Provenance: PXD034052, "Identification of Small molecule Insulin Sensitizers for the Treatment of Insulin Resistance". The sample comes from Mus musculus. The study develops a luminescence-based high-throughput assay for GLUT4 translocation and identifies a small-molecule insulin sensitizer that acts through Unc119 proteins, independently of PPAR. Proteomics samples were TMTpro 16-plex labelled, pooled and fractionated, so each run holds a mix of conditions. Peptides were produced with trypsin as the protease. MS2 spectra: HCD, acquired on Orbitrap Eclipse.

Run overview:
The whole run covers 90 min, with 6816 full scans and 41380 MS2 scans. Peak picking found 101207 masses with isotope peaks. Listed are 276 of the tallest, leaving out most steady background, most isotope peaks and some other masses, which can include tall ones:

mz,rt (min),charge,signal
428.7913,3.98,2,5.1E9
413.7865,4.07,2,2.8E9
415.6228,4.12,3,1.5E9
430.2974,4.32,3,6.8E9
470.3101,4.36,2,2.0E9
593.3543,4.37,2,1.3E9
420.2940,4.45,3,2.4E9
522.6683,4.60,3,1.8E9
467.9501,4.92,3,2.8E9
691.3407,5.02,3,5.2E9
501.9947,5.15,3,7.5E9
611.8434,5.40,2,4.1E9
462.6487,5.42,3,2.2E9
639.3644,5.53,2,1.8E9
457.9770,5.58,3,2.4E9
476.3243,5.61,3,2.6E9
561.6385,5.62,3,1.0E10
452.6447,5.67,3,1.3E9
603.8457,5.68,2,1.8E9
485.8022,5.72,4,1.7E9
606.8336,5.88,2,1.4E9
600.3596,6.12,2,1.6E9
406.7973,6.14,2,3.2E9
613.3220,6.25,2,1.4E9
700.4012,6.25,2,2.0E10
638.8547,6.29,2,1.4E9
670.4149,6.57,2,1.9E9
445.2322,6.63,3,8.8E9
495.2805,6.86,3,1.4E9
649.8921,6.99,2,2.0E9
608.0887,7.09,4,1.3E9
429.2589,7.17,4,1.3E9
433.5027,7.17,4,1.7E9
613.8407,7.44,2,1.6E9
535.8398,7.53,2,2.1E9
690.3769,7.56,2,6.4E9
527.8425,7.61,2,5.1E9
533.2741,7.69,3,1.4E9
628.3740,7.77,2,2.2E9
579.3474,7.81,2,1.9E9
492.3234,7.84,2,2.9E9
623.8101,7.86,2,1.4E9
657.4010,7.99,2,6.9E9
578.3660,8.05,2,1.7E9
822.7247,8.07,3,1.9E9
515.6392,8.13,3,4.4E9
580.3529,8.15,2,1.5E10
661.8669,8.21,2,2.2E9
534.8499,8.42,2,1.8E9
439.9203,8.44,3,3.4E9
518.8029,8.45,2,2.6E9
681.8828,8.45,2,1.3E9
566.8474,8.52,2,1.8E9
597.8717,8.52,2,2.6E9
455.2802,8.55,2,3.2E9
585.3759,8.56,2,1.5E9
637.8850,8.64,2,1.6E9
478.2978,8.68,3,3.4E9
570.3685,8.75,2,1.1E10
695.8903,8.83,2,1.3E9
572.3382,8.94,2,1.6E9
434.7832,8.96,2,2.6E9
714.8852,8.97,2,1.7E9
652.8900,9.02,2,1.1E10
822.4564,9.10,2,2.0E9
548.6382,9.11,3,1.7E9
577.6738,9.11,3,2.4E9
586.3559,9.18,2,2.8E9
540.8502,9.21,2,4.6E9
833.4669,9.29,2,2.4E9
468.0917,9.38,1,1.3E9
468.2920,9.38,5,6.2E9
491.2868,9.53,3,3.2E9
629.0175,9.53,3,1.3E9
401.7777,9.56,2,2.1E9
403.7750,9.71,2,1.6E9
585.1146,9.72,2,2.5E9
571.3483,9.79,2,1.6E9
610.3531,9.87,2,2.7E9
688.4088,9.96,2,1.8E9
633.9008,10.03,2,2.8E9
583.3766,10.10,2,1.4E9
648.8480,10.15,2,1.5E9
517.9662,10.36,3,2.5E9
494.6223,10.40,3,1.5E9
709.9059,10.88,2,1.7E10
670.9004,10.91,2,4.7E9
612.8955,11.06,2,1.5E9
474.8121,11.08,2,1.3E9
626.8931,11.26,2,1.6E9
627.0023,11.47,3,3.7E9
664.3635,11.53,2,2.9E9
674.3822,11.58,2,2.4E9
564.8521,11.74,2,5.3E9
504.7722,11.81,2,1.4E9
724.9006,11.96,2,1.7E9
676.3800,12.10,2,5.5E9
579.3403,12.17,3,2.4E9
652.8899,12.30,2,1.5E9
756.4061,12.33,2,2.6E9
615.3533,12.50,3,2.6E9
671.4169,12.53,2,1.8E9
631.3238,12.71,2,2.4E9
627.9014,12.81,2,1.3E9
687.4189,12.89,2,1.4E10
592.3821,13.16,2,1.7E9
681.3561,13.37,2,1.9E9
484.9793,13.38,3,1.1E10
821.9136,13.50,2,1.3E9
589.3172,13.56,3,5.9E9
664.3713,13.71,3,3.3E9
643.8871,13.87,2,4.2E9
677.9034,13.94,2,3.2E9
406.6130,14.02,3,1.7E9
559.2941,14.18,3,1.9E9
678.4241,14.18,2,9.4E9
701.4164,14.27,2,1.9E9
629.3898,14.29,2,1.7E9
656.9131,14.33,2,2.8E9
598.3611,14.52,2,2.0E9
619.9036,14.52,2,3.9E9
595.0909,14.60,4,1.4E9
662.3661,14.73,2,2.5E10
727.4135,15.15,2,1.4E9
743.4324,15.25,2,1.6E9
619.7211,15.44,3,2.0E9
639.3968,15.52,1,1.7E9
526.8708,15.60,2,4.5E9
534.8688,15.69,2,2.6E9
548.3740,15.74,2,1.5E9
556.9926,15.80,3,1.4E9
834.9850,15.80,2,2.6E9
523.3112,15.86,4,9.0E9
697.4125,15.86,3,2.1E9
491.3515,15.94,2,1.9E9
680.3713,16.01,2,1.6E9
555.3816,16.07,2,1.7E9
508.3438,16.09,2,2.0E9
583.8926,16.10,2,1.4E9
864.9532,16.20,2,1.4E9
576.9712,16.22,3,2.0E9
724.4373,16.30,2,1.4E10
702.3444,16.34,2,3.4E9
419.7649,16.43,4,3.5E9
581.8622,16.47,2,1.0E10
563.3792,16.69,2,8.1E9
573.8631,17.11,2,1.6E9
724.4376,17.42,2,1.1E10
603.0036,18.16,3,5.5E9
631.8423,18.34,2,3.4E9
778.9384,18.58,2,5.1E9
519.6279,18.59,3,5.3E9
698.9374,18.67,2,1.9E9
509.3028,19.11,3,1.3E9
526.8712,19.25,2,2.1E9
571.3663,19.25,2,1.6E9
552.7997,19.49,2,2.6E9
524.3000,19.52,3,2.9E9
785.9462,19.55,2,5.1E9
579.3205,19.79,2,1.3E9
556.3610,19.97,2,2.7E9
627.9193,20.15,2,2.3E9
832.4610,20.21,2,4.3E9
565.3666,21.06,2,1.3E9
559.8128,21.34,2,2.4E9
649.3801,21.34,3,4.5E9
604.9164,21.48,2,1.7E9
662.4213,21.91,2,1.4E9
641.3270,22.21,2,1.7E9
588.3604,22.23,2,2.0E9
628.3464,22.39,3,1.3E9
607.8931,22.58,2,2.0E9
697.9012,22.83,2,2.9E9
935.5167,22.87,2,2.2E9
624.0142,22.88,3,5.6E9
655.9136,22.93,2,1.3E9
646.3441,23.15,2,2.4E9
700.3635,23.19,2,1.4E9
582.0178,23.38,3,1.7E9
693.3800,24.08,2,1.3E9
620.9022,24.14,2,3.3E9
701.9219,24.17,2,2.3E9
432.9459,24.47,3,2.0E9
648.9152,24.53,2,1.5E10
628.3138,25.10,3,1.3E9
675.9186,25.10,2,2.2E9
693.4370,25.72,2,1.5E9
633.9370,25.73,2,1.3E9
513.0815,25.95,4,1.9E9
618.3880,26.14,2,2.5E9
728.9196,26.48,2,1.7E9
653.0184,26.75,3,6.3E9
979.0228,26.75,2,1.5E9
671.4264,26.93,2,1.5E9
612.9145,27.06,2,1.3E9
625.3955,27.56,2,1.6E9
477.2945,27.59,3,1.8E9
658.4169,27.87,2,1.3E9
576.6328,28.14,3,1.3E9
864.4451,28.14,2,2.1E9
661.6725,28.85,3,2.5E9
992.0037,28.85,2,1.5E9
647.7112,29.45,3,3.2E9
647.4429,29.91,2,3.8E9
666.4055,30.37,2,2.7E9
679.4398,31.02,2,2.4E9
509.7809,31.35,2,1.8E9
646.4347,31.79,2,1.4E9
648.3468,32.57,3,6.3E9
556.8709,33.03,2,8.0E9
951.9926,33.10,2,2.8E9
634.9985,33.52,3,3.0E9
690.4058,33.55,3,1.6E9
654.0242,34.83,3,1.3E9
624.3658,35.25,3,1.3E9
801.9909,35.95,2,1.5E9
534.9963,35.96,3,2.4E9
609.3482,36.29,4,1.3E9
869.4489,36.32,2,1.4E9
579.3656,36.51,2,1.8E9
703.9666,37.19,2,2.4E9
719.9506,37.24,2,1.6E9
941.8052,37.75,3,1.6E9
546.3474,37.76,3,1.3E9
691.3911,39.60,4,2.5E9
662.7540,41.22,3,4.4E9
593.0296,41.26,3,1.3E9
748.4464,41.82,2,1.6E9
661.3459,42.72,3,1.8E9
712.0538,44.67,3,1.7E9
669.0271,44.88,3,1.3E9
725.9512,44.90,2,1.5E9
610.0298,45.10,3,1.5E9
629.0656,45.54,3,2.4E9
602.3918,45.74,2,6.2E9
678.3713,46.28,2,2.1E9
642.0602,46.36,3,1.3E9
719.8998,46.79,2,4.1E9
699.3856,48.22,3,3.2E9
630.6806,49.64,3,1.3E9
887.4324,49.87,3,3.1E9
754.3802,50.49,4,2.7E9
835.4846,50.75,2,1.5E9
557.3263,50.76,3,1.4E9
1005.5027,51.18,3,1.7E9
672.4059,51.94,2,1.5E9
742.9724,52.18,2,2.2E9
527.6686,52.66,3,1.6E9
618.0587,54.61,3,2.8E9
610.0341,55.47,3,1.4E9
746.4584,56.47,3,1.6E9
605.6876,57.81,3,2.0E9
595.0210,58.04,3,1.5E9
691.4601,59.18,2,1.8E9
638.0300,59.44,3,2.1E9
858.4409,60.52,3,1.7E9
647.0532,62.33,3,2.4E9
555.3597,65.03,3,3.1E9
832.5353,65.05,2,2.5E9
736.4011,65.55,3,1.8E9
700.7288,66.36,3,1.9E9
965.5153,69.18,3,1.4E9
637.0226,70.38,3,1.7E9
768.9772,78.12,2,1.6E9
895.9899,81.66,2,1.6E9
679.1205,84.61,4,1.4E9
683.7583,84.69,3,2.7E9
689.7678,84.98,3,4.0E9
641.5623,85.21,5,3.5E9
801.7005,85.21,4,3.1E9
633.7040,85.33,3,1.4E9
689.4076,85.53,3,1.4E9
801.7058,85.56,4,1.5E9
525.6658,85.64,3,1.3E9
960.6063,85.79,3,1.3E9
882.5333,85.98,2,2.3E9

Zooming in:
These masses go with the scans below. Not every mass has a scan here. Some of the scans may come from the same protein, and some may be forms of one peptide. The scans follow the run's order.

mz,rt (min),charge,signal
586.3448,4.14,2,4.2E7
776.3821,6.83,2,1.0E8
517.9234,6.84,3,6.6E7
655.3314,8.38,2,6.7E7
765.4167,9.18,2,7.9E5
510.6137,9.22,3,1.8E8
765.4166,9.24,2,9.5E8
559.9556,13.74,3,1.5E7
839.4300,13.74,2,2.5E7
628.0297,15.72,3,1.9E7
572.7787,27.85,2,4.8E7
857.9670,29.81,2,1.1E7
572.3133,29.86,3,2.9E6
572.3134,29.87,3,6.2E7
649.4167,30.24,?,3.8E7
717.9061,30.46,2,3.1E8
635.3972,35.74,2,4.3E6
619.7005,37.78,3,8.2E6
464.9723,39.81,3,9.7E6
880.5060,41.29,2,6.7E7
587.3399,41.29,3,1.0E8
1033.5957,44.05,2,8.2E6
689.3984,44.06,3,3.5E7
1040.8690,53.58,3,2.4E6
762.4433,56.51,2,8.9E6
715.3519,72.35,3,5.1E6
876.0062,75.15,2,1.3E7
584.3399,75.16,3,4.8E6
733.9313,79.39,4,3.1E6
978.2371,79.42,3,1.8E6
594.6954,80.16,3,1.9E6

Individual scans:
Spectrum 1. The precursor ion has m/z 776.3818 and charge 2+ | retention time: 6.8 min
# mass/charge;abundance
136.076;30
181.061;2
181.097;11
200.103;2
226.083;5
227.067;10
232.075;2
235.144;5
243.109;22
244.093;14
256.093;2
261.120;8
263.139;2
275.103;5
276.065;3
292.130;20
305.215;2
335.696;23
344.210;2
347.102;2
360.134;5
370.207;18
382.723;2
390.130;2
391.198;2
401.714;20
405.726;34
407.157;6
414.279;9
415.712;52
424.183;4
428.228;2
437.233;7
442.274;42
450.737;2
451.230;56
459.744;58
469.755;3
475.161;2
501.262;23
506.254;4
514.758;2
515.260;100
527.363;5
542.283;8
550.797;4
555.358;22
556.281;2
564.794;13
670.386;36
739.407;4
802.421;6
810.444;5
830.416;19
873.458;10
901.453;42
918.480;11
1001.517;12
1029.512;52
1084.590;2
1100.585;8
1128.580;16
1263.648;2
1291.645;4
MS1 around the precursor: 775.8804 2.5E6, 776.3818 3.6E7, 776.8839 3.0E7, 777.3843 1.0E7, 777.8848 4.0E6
Assignment: [+304.2071]-HIDC[+57.0215]AQVYQN (confidence 99%)
Protein: Aldo-keto reductase family 1 member B1 (Akr1b1, P45376)
Fragment assignments: 261.120 (y2), 424.183 (y3), 442.274 (b1), 555.358 (b2), 670.386 (b3), 830.416 (b4), 901.453 (b5), 451.230 (b5 2+), 1029.512 (b6), 515.260 (b6 2+), 1128.580 (b7), 564.794 (b7 2+), 1291.645 (b8), 243.109 (y2-H2O), 244.093 (y2-NH3), 407.157 (y3-NH3), 506.254 (b6-H2O 2+), 556.281 (b7-NH3 2+), 414.279 (a1), 527.363 (a2), 802.421 (a4), 873.458 (a5), 1001.517 (a6), 1100.585 (a7), 1263.648 (a8), 200.103 (internal AQ), 232.075 (internal C[+57.0215]A), 235.144 (internal VY-CO), 263.139 (internal VY), 276.065 (internal DC[+57.0215]), 292.130 (internal YQ), 347.102 (internal DC[+57.0215]A), 360.134 (internal C[+57.0215]AQ), 391.198 (internal QVY), 475.161 (internal DC[+57.0215]AQ), 136.076 (Imm-Y), 305.215 (cleaved tag)

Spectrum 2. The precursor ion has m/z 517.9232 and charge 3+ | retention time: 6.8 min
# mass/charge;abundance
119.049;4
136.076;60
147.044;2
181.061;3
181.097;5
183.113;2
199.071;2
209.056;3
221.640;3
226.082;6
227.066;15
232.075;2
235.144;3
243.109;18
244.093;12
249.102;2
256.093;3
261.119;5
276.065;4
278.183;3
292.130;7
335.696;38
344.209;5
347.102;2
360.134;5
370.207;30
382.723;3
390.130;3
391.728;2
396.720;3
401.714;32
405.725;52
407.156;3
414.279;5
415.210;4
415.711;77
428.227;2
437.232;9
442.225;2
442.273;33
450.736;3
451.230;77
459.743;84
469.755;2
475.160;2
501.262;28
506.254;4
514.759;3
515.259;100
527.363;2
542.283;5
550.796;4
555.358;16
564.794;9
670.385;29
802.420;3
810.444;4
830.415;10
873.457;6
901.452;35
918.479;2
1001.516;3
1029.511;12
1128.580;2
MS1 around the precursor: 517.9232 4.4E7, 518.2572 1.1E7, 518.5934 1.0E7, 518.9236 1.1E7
The same neutral mass as scan 1, at another charge and at about the same time. The peaks in common include that scan's b4, b5, b5 2+, b6, b6 2+, b7, b7 2+ and y2.
Assignment: [+304.2071]-HIDC[+57.0215]AQVYQN (confidence 99%)
Protein: Aldo-keto reductase family 1 member B1 (Akr1b1, P45376)
Fragment assignments: 261.119 (y2), 442.273 (b1), 221.640 (b1 2+), 555.358 (b2), 278.183 (b2 2+), 670.385 (b3), 335.696 (b3 2+), 830.415 (b4), 415.711 (b4 2+), 901.452 (b5), 451.230 (b5 2+), 1029.511 (b6), 515.259 (b6 2+), 1128.580 (b7), 564.794 (b7 2+), 243.109 (y2-H2O), 244.093 (y2-NH3), 407.156 (y3-NH3), 442.225 (b5-H2O 2+), 506.254 (b6-H2O 2+), 414.279 (a1), 527.363 (a2), 802.420 (a4), 873.457 (a5), 1001.516 (a6), 232.075 (internal C[+57.0215]A), 276.065 (internal DC[+57.0215]), 292.130 (internal YQ), 347.102 (internal DC[+57.0215]A), 360.134 (internal C[+57.0215]AQ), 475.160 (internal DC[+57.0215]AQ), 136.076 (Imm-Y)

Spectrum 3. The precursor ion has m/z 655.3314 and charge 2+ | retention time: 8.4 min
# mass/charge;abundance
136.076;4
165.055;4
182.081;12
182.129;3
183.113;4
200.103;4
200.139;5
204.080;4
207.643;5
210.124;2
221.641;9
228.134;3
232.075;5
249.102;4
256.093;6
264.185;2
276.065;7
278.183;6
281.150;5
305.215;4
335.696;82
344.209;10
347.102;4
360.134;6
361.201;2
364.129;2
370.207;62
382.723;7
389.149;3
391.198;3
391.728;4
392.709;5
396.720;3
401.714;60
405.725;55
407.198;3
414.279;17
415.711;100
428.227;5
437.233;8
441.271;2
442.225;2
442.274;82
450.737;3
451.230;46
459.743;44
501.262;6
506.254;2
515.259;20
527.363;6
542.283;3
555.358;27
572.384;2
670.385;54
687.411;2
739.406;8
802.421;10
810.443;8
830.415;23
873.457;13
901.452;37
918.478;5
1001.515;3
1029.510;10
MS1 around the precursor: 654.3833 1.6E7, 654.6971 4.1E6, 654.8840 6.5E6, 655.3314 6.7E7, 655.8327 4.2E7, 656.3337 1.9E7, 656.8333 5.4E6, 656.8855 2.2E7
Compared with scan 2, this peptide measures about 242.10 Da lighter. Recurring here: that scan's b2, b3, b4, b4 2+, b5, b5 2+, b6 and b6 2+.
Assignment: [+304.2071]-HIDC[+57.0215]AQVY (confidence 99%)
Protein: Aldo-keto reductase family 1 member B1 (Akr1b1, P45376)
Fragment assignments: 182.081 (y1), 281.150 (y2), 442.274 (b1), 555.358 (b2), 670.385 (b3), 830.415 (b4), 415.711 (b4 2+), 901.452 (b5), 451.230 (b5 2+), 1029.510 (b6), 515.259 (b6 2+), 391.198 (y3-H2O), 442.225 (b5-H2O 2+), 506.254 (b6-H2O 2+), 414.279 (a1), 527.363 (a2), 802.421 (a4), 873.457 (a5), 1001.515 (a6), 200.103 (internal AQ), 200.139 (internal QV-CO), 204.080 (internal C[+57.0215]A-CO), 228.134 (internal QV), 232.075 (internal C[+57.0215]A), 276.065 (internal DC[+57.0215]), 347.102 (internal DC[+57.0215]A), 360.134 (internal C[+57.0215]AQ), 389.149 (internal IDC[+57.0215]), 136.076 (Imm-Y), 305.215 (cleaved tag)

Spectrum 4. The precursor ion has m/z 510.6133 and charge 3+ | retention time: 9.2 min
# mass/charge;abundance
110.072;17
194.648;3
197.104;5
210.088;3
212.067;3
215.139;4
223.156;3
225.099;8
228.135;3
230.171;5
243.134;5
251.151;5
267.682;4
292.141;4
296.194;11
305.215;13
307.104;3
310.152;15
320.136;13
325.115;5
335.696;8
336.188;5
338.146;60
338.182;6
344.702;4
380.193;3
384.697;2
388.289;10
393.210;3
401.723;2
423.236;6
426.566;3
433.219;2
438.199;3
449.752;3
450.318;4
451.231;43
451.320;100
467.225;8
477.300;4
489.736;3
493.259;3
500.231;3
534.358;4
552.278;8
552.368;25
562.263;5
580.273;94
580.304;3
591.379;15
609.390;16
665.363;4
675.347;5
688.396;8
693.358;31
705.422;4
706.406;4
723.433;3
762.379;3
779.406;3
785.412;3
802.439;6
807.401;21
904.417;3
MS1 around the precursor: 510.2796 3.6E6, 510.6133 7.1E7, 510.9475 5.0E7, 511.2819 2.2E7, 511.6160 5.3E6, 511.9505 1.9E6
Assignment: [+42.0106]-ASHLELNNGTK[+304.2071] (confidence 99%)
Protein: Aldo-keto reductase family 1 member B1 (Akr1b1, P45376)
Fragment assignments: 451.320 (y1), 552.368 (y2), 609.390 (y3), 723.433 (y4), 338.146 (b3), 451.231 (b4), 580.273 (b5), 693.358 (b6), 807.401 (b7), 489.736 (b9 2+), 534.358 (y2-H2O), 267.682 (y2-H2O 2+), 591.379 (y3-H2O), 296.194 (y3-H2O 2+), 705.422 (y4-H2O), 706.406 (y4-NH3), 320.136 (b3-H2O), 433.219 (b4-H2O), 562.263 (b5-H2O), 675.347 (b6-H2O), 904.417 (b8-NH3), 310.152 (a3), 423.236 (a4), 552.278 (a5), 665.363 (a6), 779.406 (a7), 197.104 (internal SH-CO), 215.139 (internal LE-CO), 223.156 (internal HL-CO), 225.099 (internal SH), 228.135 (internal LN), 243.134 (internal LE), 251.151 (internal HL), 338.182 (internal SHL), 380.193 (internal HLE), 467.225 (internal SHLE), 110.072 (Imm-H), 305.215 (cleaved tag)

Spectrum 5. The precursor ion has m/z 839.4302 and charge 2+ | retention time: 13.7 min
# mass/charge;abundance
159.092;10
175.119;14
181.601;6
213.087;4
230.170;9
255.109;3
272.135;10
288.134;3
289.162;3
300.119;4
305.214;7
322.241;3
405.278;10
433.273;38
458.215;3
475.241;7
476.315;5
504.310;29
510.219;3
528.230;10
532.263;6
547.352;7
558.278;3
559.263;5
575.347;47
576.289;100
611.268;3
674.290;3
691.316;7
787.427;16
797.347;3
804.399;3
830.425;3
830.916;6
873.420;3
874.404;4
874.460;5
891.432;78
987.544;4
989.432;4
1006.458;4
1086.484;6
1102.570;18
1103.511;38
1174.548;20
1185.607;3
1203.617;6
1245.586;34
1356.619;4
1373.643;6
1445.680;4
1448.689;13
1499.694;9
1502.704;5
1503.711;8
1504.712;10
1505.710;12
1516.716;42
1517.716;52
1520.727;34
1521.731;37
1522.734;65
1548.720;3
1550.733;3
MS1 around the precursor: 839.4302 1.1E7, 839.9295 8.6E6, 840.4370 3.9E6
Assignment: [+304.2071]-QAAPDSLDTWNR (confidence 99%)
Protein: Protein prune homolog 2 (Prune2, Q52KR3)
Fragment assignments: 175.119 (y1), 289.162 (y2), 475.241 (y3), 576.289 (y4), 691.316 (y5), 804.399 (y6), 891.432 (y7), 1006.458 (y8), 1103.511 (y9), 1174.548 (y10), 1245.586 (y11), 433.273 (b1), 504.310 (b2), 575.347 (b3), 787.427 (b5), 874.460 (b6), 987.544 (b7), 1102.570 (b8), 1203.617 (b9), 272.135 (y2-NH3), 458.215 (y3-NH3), 558.278 (y4-H2O), 559.263 (y4-NH3), 674.290 (y5-NH3), 873.420 (y7-H2O), 874.404 (y7-NH3), 989.432 (y8-NH3), 1086.484 (y9-NH3), 1185.607 (b9-H2O), 405.278 (a1), 476.315 (a2), 547.352 (a3), 830.425 (precursor-H2O 2+), 830.916 (precursor-NH3 2+), 213.087 (internal PD), 288.134 (internal TW), 300.119 (internal PDS), 528.230 (internal PDSLD), 159.092 (Imm-W), 305.214 (cleaved tag)

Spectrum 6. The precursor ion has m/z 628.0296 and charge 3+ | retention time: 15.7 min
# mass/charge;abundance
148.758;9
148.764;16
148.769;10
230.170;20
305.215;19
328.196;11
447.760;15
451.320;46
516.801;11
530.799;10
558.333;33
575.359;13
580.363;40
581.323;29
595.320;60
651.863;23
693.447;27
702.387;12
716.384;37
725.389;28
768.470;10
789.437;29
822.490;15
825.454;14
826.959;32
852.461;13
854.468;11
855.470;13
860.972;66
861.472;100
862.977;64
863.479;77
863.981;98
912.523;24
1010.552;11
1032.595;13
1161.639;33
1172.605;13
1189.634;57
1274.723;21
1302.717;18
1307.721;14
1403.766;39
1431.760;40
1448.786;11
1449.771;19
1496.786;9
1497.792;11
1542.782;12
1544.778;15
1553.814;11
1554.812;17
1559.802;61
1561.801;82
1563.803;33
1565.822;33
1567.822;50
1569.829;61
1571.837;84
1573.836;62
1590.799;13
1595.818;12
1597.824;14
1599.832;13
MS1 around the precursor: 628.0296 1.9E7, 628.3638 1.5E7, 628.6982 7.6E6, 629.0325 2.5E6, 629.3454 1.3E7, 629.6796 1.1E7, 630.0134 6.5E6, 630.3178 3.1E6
Assignment: [+304.2071]-NRPLSGMELEK[+304.2071] (confidence 99%)
Protein: Protein prune homolog 2 (Prune2, Q52KR3)
Fragment assignments: 451.320 (y1), 580.363 (y2), 693.447 (y3), 822.490 (y4), 1010.552 (y6), 1307.721 (y9), 575.359 (b2), 530.799 (b7 2+), 1189.634 (b8), 595.320 (b8 2+), 1302.717 (b9), 651.863 (b9 2+), 1431.760 (b10), 716.384 (b10 2+), 558.333 (b2-NH3), 328.196 (b3-NH3 2+), 768.470 (b4-NH3), 912.523 (b6-NH3), 1172.605 (b8-NH3), 1161.639 (a8), 1274.723 (a9), 1403.766 (a10), 305.215 (cleaved tag)

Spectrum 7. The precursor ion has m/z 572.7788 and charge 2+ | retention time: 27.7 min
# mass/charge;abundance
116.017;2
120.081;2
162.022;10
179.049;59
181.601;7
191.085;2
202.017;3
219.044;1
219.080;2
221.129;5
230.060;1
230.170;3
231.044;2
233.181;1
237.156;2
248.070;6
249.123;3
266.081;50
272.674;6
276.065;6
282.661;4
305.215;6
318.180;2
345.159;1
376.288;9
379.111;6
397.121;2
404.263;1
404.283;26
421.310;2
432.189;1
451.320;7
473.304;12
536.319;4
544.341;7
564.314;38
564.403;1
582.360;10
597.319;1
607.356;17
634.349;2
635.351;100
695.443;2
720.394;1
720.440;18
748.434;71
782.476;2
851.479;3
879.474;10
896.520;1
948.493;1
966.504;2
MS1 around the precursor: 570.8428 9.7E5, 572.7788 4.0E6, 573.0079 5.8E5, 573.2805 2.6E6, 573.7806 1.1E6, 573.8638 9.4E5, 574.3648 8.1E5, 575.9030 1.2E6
Assignment: [+304.2071]-VC[+57.0215]ALMSC[+57.0215] (confidence 99%)
Protein: Aldo-keto reductase family 1 member B1 (Akr1b1, P45376)
Fragment assignments: 179.049 (y1), 266.081 (y2), 397.121 (y3), 404.283 (b1), 564.314 (b2), 635.351 (b3), 748.434 (b4), 879.474 (b5), 966.504 (b6), 248.070 (y2-H2O), 379.111 (y3-H2O), 948.493 (b6-H2O), 376.288 (a1), 536.319 (a2), 607.356 (a3), 720.440 (a4), 851.479 (a5), 191.085 (internal MS-CO), 219.080 (internal MS), 345.159 (internal C[+57.0215]AL), 305.215 (cleaved tag)

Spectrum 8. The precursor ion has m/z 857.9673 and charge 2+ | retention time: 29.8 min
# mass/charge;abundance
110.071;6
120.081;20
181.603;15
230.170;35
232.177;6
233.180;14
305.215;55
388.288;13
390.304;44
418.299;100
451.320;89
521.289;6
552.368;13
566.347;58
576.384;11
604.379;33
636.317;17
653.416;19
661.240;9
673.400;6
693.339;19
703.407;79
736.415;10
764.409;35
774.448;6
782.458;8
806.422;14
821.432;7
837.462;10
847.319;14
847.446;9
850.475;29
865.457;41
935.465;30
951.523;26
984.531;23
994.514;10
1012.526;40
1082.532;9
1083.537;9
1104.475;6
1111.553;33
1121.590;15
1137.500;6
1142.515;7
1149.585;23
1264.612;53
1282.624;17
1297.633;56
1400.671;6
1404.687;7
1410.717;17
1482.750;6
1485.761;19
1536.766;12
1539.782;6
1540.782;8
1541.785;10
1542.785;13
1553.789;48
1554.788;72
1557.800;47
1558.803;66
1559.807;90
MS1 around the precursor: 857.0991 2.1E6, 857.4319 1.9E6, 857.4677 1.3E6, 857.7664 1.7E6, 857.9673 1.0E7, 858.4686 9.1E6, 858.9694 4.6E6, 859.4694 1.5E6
Assignment: [+304.2071]-LWC[+57.0215]TFHDK[+304.2071] (confidence 99%)
Protein: Aldo-keto reductase family 1 member B1 (Akr1b1, P45376)
Fragment assignments: 451.320 (y1), 566.347 (y2), 703.407 (y3), 850.475 (y4), 951.523 (y5), 1111.553 (y6), 1297.633 (y7), 418.299 (b1), 604.379 (b2), 764.409 (b3), 865.457 (b4), 1012.526 (b5), 1149.585 (b6), 1264.612 (b7), 847.446 (b4-H2O), 994.514 (b5-H2O), 390.304 (a1), 576.384 (a2), 736.415 (a3), 837.462 (a4), 984.531 (a5), 1121.590 (a6), 110.071 (Imm-H), 120.081 (Imm-F), 305.215 (cleaved tag)

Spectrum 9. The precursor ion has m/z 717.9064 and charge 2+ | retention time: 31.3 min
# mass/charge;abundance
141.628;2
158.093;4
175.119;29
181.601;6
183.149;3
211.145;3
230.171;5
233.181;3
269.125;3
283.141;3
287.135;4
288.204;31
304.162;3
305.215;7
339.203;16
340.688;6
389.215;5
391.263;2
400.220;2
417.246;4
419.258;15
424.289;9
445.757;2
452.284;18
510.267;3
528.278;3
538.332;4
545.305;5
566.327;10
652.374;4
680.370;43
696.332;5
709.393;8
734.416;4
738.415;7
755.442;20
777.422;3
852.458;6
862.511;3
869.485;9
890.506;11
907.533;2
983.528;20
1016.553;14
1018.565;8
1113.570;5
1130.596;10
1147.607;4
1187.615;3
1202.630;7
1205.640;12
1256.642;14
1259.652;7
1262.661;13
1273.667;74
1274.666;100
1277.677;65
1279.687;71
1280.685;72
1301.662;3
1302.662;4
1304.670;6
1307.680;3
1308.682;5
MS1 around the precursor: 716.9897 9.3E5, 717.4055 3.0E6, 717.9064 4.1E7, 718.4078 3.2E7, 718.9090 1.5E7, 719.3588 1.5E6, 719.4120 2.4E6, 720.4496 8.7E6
Assignment: [+304.2071]-NFNPLQIER (confidence 99%)
Protein: Aldo-keto reductase family 1 member B1 (Akr1b1, P45376)
Fragment assignments: 175.119 (y1), 304.162 (y2), 417.246 (y3), 545.305 (y4), 755.442 (y6), 869.485 (y7), 1016.553 (y8), 419.258 (b1), 566.327 (b2), 680.370 (b3), 777.422 (b4), 890.506 (b5), 1018.565 (b6), 158.093 (y1-NH3), 287.135 (y2-NH3), 400.220 (y3-NH3), 528.278 (y4-NH3), 738.415 (y6-NH3), 852.458 (y7-NH3), 391.263 (a1), 538.332 (a2), 652.374 (a3), 862.511 (a5), 709.393 (precursor-NH3 2+), 339.203 (internal PLQ), 452.284 (internal PLQI), 305.215 (cleaved tag)

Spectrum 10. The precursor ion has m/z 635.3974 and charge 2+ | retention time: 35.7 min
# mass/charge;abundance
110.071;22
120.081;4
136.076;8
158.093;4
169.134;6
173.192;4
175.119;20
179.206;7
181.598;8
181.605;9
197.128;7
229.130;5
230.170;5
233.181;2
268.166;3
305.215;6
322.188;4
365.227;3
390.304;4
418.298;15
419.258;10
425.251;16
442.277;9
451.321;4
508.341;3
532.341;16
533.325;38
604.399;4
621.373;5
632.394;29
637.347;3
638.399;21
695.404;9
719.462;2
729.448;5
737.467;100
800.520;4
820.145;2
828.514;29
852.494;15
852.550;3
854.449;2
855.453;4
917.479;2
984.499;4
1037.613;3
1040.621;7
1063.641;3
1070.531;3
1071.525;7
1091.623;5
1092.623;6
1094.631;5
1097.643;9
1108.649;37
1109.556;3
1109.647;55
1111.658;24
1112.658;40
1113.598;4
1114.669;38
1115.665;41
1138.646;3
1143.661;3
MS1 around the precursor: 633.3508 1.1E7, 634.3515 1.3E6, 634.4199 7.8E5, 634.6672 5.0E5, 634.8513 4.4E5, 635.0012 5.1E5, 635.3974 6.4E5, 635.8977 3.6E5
Assignment: [+304.2071]-LDVPVPVAR (confidence 99%)
Protein: Dynamin-1-like protein (Dnm1l, Q8K1M6)
Fragment assignments: 175.119 (y1), 442.277 (y4), 638.399 (y6), 737.467 (y7), 852.494 (y8), 418.298 (b1), 533.325 (b2), 632.394 (b3), 729.448 (b4), 828.514 (b5), 158.093 (y1-NH3), 229.130 (y2-NH3), 425.251 (y4-NH3), 621.373 (y6-NH3), 390.304 (a1), 604.399 (a3), 800.520 (a5), 169.134 (internal VP-CO), 197.128 (internal VP), 268.166 (internal PVA), 305.215 (cleaved tag)

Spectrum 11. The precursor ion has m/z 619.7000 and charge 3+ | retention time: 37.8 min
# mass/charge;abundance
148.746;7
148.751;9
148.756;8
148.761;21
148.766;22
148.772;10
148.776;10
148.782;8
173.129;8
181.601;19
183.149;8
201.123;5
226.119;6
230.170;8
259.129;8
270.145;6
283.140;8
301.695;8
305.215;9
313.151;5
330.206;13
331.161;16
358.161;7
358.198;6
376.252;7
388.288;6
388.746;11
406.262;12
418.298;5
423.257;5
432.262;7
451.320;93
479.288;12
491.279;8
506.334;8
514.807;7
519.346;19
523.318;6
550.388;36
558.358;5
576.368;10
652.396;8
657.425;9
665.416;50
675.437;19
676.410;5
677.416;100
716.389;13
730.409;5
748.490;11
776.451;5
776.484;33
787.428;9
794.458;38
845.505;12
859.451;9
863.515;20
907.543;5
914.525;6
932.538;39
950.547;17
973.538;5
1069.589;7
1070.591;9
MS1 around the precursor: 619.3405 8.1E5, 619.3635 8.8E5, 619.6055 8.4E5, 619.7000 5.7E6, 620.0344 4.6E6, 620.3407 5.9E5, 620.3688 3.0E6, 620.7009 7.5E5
Assignment: [+304.2071]-TLTGVSSLEDVK[+304.2071] (confidence 99%)
Protein: Glycerol-3-phosphate phosphatase (Pgp, Q8CHP8)
Fragment assignments: 451.320 (y1), 550.388 (y2), 665.416 (y3), 794.458 (y4), 907.543 (y5), 406.262 (b1), 519.346 (b2), 677.416 (b4), 776.484 (b5), 863.515 (b6), 950.547 (b7), 776.451 (y4-H2O), 845.505 (b6-H2O), 932.538 (b7-H2O), 748.490 (a5), 173.129 (internal SL-CO), 201.123 (internal SL), 331.161 (internal GVSS), 358.161 (internal LED), 305.215 (cleaved tag)

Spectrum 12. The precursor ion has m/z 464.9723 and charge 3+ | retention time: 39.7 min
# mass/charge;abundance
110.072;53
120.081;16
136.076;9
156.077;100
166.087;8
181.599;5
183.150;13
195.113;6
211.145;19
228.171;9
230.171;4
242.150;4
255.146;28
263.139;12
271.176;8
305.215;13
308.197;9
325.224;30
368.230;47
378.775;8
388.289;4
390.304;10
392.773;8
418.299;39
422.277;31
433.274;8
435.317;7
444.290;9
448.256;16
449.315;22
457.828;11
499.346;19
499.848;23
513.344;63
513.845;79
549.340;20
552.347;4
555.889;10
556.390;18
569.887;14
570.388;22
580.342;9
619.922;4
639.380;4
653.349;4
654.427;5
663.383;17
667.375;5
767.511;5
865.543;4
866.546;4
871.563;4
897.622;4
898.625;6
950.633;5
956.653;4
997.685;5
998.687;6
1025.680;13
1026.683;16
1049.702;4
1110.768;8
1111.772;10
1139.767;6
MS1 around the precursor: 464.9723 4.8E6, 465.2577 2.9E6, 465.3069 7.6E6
Assignment: [+304.2071]-RPLILQLVH (confidence 98%)
Protein: Dynamin-1-like protein (Dnm1l, Q8K1M6)
Fragment assignments: 156.077 (y1), 255.146 (y2), 368.230 (y3), 392.773 (b4 2+), 897.622 (b5), 449.315 (b5 2+), 1025.680 (b6), 513.344 (b6 2+), 569.887 (b7 2+), 271.176 (b2-NH3 2+), 654.427 (b3-NH3), 767.511 (b4-NH3), 997.685 (a6), 110.072 (Imm-H), 305.215 (cleaved tag), 513.845 (b6 2+ 13C), 998.687 (a6 13C), 1026.683 (b6 13C)

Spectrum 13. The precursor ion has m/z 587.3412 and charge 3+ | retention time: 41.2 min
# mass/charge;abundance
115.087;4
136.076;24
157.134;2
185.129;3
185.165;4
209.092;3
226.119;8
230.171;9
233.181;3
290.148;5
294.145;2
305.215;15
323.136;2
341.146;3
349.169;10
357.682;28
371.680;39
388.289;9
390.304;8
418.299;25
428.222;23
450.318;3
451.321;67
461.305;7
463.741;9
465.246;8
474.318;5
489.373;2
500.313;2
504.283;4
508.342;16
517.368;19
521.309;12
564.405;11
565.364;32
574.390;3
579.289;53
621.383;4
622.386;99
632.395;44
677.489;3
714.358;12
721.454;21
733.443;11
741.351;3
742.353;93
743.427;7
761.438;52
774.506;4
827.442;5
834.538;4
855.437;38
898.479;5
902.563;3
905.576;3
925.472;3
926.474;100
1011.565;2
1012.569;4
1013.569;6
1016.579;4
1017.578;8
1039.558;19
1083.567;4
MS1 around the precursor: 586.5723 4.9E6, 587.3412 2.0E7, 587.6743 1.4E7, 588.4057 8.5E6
Assignment: [+304.2071]-C[+57.0215]NYLALVGGGK[+304.2071] (confidence 99%)
Protein: WD repeat domain phosphoinositide-interacting protein 3 (Wdr45b, Q9CR39)
Fragment assignments: 451.321 (y1), 508.342 (y2), 565.364 (y3), 622.386 (y4), 721.454 (y5), 834.538 (y6), 905.576 (y7), 465.246 (b1), 579.289 (b2), 742.353 (b3), 855.437 (b4), 926.474 (b5), 1039.558 (b6), 714.358 (a3), 827.442 (a4), 898.479 (a5), 1011.565 (a6), 157.134 (internal LA-CO), 185.129 (internal LA), 136.076 (Imm-Y), 305.215 (cleaved tag)

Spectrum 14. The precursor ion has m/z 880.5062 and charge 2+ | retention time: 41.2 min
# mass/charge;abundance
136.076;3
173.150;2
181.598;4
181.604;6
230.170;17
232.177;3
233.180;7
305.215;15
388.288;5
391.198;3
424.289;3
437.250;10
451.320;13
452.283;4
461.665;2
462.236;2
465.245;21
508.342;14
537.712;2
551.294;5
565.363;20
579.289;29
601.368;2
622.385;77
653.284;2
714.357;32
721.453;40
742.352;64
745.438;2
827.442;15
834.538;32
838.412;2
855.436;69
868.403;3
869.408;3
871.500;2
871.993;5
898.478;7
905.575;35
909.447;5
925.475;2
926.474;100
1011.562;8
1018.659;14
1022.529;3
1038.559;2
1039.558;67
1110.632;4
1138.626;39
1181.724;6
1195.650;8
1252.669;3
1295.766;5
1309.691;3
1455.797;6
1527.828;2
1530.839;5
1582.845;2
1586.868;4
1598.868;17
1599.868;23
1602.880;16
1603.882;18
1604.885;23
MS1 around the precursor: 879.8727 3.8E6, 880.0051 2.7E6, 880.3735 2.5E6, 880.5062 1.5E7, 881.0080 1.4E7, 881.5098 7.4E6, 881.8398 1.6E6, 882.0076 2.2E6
The same neutral mass as scan 13, at another charge and at about the same time. Shared peaks include that scan's b6, y1, y2, y3, y4, y5, y6 and y7.
Assignment: [+304.2071]-C[+57.0215]NYLALVGGGK[+304.2071] (confidence 99%)
Protein: WD repeat domain phosphoinositide-interacting protein 3 (Wdr45b, Q9CR39)
Fragment assignments: 451.320 (y1), 508.342 (y2), 565.363 (y3), 622.385 (y4), 721.453 (y5), 834.538 (y6), 905.575 (y7), 1018.659 (y8), 1181.724 (y9), 1295.766 (y10), 465.245 (b1), 579.289 (b2), 742.352 (b3), 855.436 (b4), 926.474 (b5), 1039.558 (b6), 1138.626 (b7), 1195.650 (b8), 1252.669 (b9), 1309.691 (b10), 838.412 (b4-NH3), 909.447 (b5-NH3), 1022.529 (b6-NH3), 437.250 (a1), 551.294 (a2), 714.357 (a3), 827.442 (a4), 898.478 (a5), 1011.562 (a6), 1110.632 (a7), 871.500 (precursor-H2O 2+), 871.993 (precursor-NH3 2+), 391.198 (internal NYL), 462.236 (internal NYLA), 136.076 (Imm-Y), 305.215 (cleaved tag)

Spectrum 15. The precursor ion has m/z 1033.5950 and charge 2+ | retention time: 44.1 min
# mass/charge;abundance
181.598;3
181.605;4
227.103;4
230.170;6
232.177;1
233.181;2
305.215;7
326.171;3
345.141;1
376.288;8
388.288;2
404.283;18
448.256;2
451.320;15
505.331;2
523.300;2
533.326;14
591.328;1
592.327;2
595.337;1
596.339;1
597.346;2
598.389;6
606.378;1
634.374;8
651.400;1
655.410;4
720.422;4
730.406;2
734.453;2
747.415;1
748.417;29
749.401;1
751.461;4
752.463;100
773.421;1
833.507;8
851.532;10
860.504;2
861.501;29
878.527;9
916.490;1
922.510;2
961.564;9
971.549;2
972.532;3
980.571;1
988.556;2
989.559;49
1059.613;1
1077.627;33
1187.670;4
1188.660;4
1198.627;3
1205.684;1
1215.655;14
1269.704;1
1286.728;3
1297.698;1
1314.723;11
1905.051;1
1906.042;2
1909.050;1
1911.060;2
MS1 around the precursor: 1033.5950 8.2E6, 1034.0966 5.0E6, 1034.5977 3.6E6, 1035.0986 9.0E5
Assignment: [+304.2071]-VETNLQPEVPGFK[+304.2071] (confidence 99%)
Protein: Nucleolar protein 11 (Nol11, Q8BJW5)
Fragment assignments: 451.320 (y1), 598.389 (y2), 655.410 (y3), 752.463 (y4), 851.532 (y5), 980.571 (y6), 1077.627 (y7), 1205.684 (y8), 404.283 (b1), 533.326 (b2), 634.374 (b3), 748.417 (b4), 861.501 (b5), 989.559 (b6), 1215.655 (b8), 1314.723 (b9), 734.453 (y4-H2O), 1059.613 (y7-H2O), 1187.670 (y8-H2O), 1188.660 (y8-NH3), 730.406 (b4-H2O), 971.549 (b6-H2O), 972.532 (b6-NH3), 1198.627 (b8-NH3), 1297.698 (b9-NH3), 376.288 (a1), 505.331 (a2), 606.378 (a3), 720.422 (a4), 833.507 (a5), 961.564 (a6), 1286.728 (a9), 227.103 (internal PE), 326.171 (internal PEV), 345.141 (internal ETN), 305.215 (cleaved tag)

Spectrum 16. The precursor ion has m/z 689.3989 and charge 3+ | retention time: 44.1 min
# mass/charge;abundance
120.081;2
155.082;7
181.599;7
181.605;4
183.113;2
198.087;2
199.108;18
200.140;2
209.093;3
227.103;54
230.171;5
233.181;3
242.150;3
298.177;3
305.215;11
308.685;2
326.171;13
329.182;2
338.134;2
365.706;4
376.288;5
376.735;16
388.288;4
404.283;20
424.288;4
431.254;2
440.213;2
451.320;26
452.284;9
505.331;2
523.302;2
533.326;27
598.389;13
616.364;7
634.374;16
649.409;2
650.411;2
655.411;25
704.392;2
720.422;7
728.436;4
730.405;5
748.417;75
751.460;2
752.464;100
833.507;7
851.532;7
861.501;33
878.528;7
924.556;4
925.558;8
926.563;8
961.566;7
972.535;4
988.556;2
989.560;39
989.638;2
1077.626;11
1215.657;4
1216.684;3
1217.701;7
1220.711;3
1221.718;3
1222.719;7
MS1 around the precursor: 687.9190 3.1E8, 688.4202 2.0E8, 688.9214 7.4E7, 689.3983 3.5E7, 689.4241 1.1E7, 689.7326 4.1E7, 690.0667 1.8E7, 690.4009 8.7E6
The same neutral mass as scan 15, in a different charge state and at about the same time. Recurring here: that scan's b6, b8, y1, y2, y3, y4, y5 and y7.
Assignment: [+304.2071]-VETNLQPEVPGFK[+304.2071] (confidence 99%)
Protein: Nucleolar protein 11 (Nol11, Q8BJW5)
Fragment assignments: 451.320 (y1), 598.389 (y2), 655.411 (y3), 752.464 (y4), 376.735 (y4 2+), 851.532 (y5), 1077.626 (y7), 404.283 (b1), 533.326 (b2), 634.374 (b3), 748.417 (b4), 861.501 (b5), 989.560 (b6), 1215.657 (b8), 616.364 (b3-H2O), 730.405 (b4-H2O), 972.535 (b6-NH3), 376.288 (a1), 505.331 (a2), 720.422 (a4), 833.507 (a5), 961.566 (a6), 155.082 (internal PG), 199.108 (internal PE-CO), 209.093 (internal PE-H2O), 227.103 (internal PE), 242.150 (internal LQ), 326.171 (internal PEV), 329.182 (internal TNL), 120.081 (Imm-F), 305.215 (cleaved tag)

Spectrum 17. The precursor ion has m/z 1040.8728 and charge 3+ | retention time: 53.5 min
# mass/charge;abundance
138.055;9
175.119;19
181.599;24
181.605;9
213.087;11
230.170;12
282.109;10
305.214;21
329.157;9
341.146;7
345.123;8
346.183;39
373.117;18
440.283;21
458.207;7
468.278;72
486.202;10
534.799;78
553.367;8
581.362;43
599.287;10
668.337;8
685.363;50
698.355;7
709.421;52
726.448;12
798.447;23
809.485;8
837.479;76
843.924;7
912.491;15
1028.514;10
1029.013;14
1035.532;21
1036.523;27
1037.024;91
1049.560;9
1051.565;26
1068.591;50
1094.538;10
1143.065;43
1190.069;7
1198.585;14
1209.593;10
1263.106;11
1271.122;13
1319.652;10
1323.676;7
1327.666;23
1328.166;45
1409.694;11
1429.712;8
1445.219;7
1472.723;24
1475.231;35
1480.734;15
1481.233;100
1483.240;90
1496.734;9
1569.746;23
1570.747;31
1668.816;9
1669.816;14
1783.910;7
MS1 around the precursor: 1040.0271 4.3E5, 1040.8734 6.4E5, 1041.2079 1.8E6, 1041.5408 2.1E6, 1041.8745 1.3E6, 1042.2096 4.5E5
Assignment: [+304.2071]-YLQQPDC[+57.0215]LLVGTNMDNRLPLENGR (confidence 99%)
Protein: Glycerol-3-phosphate phosphatase (Pgp, Q8CHP8)
Fragment assignments: 175.119 (y1), 346.183 (y3), 685.363 (y6), 798.447 (y7), 1068.591 (y9), 534.799 (y9 2+), 1036.523 (y18 2+), 468.278 (b1), 581.362 (b2), 709.421 (b3), 837.479 (b4), 1049.560 (b6), 1209.593 (b7), 1445.219 (b22 2+), 329.157 (y3-NH3), 668.337 (y6-NH3), 1051.565 (y9-NH3), 1569.746 (y14-NH3), 1668.816 (y15-NH3), 440.283 (a1), 553.367 (a2), 809.485 (a4), 213.087 (internal PD), 341.146 (internal QPD), 373.117 (internal PDC[+57.0215]), 486.202 (internal PDC[+57.0215]L), 599.287 (internal PDC[+57.0215]LL), 698.355 (internal PDC[+57.0215]LLV), 305.214 (cleaved tag), 1570.747 (y14-NH3 13C), 1669.816 (y15-NH3 13C)

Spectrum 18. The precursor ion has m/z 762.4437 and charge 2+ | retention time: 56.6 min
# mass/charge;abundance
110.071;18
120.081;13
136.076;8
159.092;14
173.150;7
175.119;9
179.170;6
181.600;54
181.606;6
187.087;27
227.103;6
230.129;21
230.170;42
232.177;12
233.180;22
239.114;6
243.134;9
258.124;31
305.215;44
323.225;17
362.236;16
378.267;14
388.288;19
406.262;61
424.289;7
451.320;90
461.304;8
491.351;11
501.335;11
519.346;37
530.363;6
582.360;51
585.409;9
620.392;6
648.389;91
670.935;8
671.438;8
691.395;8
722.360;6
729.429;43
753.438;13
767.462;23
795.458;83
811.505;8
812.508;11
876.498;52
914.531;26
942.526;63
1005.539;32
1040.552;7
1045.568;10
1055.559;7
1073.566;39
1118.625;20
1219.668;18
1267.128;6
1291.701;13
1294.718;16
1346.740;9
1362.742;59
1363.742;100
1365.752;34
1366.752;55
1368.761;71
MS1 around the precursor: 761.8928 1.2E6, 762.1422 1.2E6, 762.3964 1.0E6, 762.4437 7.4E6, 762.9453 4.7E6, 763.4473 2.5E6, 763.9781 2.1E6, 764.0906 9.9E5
Assignment: [+304.2071]-TLEFFMK[+304.2071] (confidence 99%)
Protein: CAAX prenyl protease 1 homolog (Zmpste24, Q80W54)
Fragment assignments: 451.320 (y1), 582.360 (y2), 729.429 (y3), 876.498 (y4), 1005.539 (y5), 1118.625 (y6), 406.262 (b1), 519.346 (b2), 648.389 (b3), 795.458 (b4), 942.526 (b5), 1073.566 (b6), 501.335 (b2-H2O), 1055.559 (b6-H2O), 378.267 (a1), 491.351 (a2), 620.392 (a3), 767.462 (a4), 914.531 (a5), 1045.568 (a6), 753.438 (precursor-H2O 2+), 243.134 (internal LE), 120.081 (Imm-F), 305.215 (cleaved tag)

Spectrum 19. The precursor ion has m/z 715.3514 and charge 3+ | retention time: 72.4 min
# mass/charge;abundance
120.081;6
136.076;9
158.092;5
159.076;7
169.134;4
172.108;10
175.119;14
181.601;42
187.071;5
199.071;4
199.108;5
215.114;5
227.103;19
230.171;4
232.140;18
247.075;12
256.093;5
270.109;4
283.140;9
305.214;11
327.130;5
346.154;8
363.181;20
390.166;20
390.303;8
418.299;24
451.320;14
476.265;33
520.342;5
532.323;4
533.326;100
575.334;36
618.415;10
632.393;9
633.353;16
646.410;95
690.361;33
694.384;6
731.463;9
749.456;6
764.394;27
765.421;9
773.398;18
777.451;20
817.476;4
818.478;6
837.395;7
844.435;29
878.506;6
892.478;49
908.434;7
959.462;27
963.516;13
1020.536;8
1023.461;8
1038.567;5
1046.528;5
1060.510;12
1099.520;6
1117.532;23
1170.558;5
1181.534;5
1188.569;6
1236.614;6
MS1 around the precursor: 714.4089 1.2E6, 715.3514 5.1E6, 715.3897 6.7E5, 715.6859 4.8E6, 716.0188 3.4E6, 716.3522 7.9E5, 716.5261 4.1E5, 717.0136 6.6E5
Assignment: [+304.2071]-LDLMDAGTDAM[+15.9949]DVLMGR (confidence 99%)
Protein: Dynamin-1-like protein (Dnm1l, Q8K1M6)
Fragment assignments: 175.119 (y1), 232.140 (y2), 363.181 (y3), 476.265 (y4), 575.334 (y5), 690.361 (y6), 837.395 (y7), 908.434 (y8), 1023.461 (y9), 1181.534 (y11), 418.299 (b1), 533.326 (b2), 646.410 (b3), 777.451 (b4), 892.478 (b5), 963.516 (b6), 1020.536 (b7), 1236.614 (b9), 158.092 (y1-NH3), 215.114 (y2-NH3), 346.154 (y3-NH3), 773.398 (y7-CH4SO), 844.435 (y8-CH4SO), 959.462 (y9-CH4SO), 1060.510 (y10-CH4SO), 1117.532 (y11-CH4SO), 1188.569 (y12-CH4SO), 390.303 (a1), 618.415 (a3), 749.456 (a4), 159.076 (internal GT), 187.071 (internal DA), 247.075 (internal MD), 305.214 (cleaved tag)

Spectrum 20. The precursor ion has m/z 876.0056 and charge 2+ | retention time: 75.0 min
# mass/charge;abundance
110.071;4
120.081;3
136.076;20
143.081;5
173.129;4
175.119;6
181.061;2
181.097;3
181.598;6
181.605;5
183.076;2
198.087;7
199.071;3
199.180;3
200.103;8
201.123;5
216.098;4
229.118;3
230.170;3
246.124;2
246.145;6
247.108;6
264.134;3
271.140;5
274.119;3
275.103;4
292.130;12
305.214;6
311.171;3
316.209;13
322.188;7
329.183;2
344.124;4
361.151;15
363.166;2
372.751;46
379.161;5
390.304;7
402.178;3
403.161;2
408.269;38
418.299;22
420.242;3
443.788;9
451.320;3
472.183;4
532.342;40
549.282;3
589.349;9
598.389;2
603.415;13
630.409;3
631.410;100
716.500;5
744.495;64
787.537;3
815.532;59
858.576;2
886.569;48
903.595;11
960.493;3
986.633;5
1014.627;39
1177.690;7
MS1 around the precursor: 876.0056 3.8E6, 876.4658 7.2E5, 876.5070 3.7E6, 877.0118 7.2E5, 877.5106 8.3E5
Assignment: [+304.2071]-INVLAAQYQSLLN (confidence 99%)
Protein: Dynamin-1-like protein (Dnm1l, Q8K1M6)
Fragment assignments: 246.145 (y2), 418.299 (b1), 532.342 (b2), 631.410 (b3), 744.495 (b4), 815.532 (b5), 886.569 (b6), 1014.627 (b7), 1177.690 (b8), 229.118 (y2-NH3), 390.304 (a1), 603.415 (a3), 716.500 (a4), 787.537 (a5), 858.576 (a6), 986.633 (a7), 143.081 (internal AA), 173.129 (internal SL-CO), 198.087 (internal QS-H2O), 200.103 (internal AQ), 201.123 (internal SL), 216.098 (internal QS), 264.134 (internal QY-CO), 271.140 (internal AAQ), 292.130 (internal QY), 311.171 (internal QSL-H2O), 329.183 (internal QSL), 361.151 (internal YQS-H2O), 363.166 (internal AQY), 379.161 (internal YQS), 136.076 (Imm-Y), 305.214 (cleaved tag)

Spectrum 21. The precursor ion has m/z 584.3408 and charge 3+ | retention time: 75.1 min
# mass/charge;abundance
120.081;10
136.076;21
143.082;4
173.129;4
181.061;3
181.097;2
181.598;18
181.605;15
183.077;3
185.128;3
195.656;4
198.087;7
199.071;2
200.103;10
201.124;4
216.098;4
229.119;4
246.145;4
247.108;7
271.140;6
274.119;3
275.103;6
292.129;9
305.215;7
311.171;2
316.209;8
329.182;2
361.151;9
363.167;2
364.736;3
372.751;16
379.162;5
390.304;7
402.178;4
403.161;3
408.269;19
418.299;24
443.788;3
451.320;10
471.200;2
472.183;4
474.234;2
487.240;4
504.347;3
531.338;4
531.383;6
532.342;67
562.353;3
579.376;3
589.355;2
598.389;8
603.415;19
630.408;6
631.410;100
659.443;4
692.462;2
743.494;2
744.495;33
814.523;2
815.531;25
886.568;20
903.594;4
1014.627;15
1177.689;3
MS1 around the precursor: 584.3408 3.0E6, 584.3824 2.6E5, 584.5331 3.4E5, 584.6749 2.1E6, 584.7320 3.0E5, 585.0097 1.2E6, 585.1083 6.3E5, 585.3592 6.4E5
Same neutral mass as scan 20, at another charge and at about the same time. Recurring here: that scan's b2, b3, b4, b5, b6, b7, b8 and y2.
Assignment: [+304.2071]-INVLAAQYQSLLN (confidence 99%)
Protein: Dynamin-1-like protein (Dnm1l, Q8K1M6)
Fragment assignments: 246.145 (y2), 418.299 (b1), 532.342 (b2), 631.410 (b3), 744.495 (b4), 815.531 (b5), 886.568 (b6), 1014.627 (b7), 1177.689 (b8), 229.119 (y2-NH3), 390.304 (a1), 504.347 (a2), 603.415 (a3), 143.082 (internal AA), 173.129 (internal SL-CO), 185.128 (internal LA), 198.087 (internal QS-H2O), 200.103 (internal AQ), 201.124 (internal SL), 216.098 (internal QS), 271.140 (internal AAQ), 292.129 (internal QY), 311.171 (internal QSL-H2O), 329.182 (internal QSL), 361.151 (internal YQS-H2O), 363.167 (internal AQY), 379.162 (internal YQS), 136.076 (Imm-Y), 305.215 (cleaved tag)

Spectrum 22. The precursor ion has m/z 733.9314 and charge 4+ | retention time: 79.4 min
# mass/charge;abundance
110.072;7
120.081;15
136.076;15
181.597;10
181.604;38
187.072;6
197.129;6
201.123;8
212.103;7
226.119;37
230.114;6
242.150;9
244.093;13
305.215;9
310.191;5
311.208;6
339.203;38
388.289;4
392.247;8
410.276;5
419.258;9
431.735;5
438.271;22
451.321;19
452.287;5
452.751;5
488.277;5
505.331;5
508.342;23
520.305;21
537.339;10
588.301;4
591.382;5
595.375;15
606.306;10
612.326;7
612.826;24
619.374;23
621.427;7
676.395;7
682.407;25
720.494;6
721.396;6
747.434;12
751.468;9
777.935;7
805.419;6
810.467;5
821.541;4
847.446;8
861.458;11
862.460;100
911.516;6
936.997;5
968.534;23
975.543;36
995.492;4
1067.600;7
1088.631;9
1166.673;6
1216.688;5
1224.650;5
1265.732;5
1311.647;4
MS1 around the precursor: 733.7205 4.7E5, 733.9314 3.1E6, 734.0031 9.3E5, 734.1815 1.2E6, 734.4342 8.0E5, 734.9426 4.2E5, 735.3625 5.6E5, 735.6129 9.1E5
Assignment: [+304.2071]-NTVGADIIQLPQIVVVGTQSSGK[+304.2071] (confidence 99%)
Protein: Dynamin-1-like protein (Dnm1l, Q8K1M6)
Fragment assignments: 451.321 (y1), 508.342 (y2), 595.375 (y3), 682.407 (y4), 810.467 (y5), 911.516 (y6), 968.534 (y7), 1067.600 (y8), 1166.673 (y9), 1265.732 (y10), 419.258 (b1), 520.305 (b2), 619.374 (b3), 676.395 (b4), 747.434 (b5), 862.460 (b6), 975.543 (b7), 1088.631 (b8), 1216.688 (b9), 591.382 (a3), 187.072 (internal AD), 201.123 (internal TV), 212.103 (internal TQ-H2O), 226.119 (internal PQ), 230.114 (internal TQ), 242.150 (internal IQ), 244.093 (internal GAD), 339.203 (internal QLP), 438.271 (internal PQIV), 452.287 (internal IQLP), 537.339 (internal PQIVV), 305.215 (cleaved tag)

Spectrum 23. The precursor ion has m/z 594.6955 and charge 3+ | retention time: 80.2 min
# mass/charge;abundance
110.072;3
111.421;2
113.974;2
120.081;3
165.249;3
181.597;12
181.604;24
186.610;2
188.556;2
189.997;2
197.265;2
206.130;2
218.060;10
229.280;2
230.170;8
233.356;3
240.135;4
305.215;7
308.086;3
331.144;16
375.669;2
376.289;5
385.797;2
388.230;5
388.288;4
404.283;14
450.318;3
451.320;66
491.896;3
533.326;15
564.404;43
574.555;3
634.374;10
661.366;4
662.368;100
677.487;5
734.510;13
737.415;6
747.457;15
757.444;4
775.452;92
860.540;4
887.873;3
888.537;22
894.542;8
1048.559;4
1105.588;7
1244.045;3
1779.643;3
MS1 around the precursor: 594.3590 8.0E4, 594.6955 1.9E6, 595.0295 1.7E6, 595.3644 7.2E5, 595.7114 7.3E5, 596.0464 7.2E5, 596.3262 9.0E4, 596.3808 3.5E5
Assignment: [+304.2071]-VEEIIC[+57.0215]GLIK[+304.2071] (confidence 99%)
Protein: Cytosolic 5'-nucleotidase 3A (Nt5c3a, Q9D020)
Fragment assignments: 451.320 (y1), 564.404 (y2), 677.487 (y3), 734.510 (y4), 894.542 (y5), 404.283 (b1), 533.326 (b2), 662.368 (b3), 775.452 (b4), 888.537 (b5), 1048.559 (b6), 1105.588 (b7), 757.444 (b4-H2O), 376.289 (a1), 634.374 (a3), 747.457 (a4), 860.540 (a5), 218.060 (internal C[+57.0215]G), 331.144 (internal IC[+57.0215]G), 305.215 (cleaved tag)

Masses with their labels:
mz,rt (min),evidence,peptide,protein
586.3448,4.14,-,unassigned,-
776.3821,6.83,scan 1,[+304.2071]-HIDC[+57.0215]AQVYQN,Akr1b1
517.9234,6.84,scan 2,[+304.2071]-HIDC[+57.0215]AQVYQN,Akr1b1
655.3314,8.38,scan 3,[+304.2071]-HIDC[+57.0215]AQVY,Akr1b1
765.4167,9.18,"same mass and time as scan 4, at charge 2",[+42.0106]-ASHLELNNGTK[+304.2071],Akr1b1
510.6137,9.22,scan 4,[+42.0106]-ASHLELNNGTK[+304.2071],Akr1b1
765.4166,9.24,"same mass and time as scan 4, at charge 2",[+42.0106]-ASHLELNNGTK[+304.2071],Akr1b1
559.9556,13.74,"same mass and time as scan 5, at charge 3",[+304.2071]-QAAPDSLDTWNR,Prune2
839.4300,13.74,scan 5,[+304.2071]-QAAPDSLDTWNR,Prune2
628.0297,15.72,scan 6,[+304.2071]-NRPLSGMELEK[+304.2071],Prune2
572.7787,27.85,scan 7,[+304.2071]-VC[+57.0215]ALMSC[+57.0215],Akr1b1
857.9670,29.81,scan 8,[+304.2071]-LWC[+57.0215]TFHDK[+304.2071],Akr1b1
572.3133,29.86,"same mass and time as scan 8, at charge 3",[+304.2071]-LWC[+57.0215]TFHDK[+304.2071],Akr1b1
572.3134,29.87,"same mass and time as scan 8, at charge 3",[+304.2071]-LWC[+57.0215]TFHDK[+304.2071],Akr1b1
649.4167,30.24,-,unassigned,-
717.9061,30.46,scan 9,[+304.2071]-NFNPLQIER,Akr1b1
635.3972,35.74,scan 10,[+304.2071]-LDVPVPVAR,Dnm1l
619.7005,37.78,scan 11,[+304.2071]-TLTGVSSLEDVK[+304.2071],Pgp
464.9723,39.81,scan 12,[+304.2071]-RPLILQLVH,Dnm1l
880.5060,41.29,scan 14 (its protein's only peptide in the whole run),[+304.2071]-C[+57.0215]NYLALVGGGK[+304.2071],Wdr45b (rests on one peptide)
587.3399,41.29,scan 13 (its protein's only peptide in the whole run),[+304.2071]-C[+57.0215]NYLALVGGGK[+304.2071],Wdr45b (rests on one peptide)
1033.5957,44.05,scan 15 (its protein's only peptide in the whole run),[+304.2071]-VETNLQPEVPGFK[+304.2071],Nol11 (rests on one peptide)
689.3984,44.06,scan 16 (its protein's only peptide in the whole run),[+304.2071]-VETNLQPEVPGFK[+304.2071],Nol11 (rests on one peptide)
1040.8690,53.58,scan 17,[+304.2071]-YLQQPDC[+57.0215]LLVGTNMDNRLPLENGR,Pgp
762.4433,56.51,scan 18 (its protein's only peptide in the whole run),[+304.2071]-TLEFFMK[+304.2071],Zmpste24 (rests on one peptide)
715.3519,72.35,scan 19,[+304.2071]-LDLMDAGTDAM[+15.9949]DVLMGR,Dnm1l
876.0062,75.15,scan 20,[+304.2071]-INVLAAQYQSLLN,Dnm1l
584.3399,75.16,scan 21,[+304.2071]-INVLAAQYQSLLN,Dnm1l
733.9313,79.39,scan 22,[+304.2071]-NTVGADIIQLPQIVVVGTQSSGK[+304.2071],Dnm1l
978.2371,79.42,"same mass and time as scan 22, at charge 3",[+304.2071]-NTVGADIIQLPQIVVVGTQSSGK[+304.2071],Dnm1l
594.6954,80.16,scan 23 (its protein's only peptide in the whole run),[+304.2071]-VEEIIC[+57.0215]GLIK[+304.2071],Nt5c3a (rests on one peptide)

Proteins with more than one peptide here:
- Scans 1, 2, 3, 4, 7, 8 and 9: 6 peptides of Aldo-keto reductase family 1 member B1 (Akr1b1, P45376). These scans cover residues 2-12, 42-51, 79-86, 161-169 and 298-304 of its 316 residues.
- Scans 5 and 6: 2 peptides of Protein prune homolog 2 (Prune2, Q52KR3). These scans cover residues 1102-1113 and 1446-1456 of its 3084 residues.
- Scans 10, 12, 19, 20, 21 and 22: 5 peptides of Dynamin-1-like protein (Dnm1l, Q8K1M6). These scans cover residues 16-38, 61-69, 217-233, 308-320 and 626-634 of its 736 residues.
- Scans 11 and 17: 2 peptides of Glycerol-3-phosphate phosphatase (Pgp, Q8CHP8). These scans cover residues 187-210 and 279-290 of its 321 residues.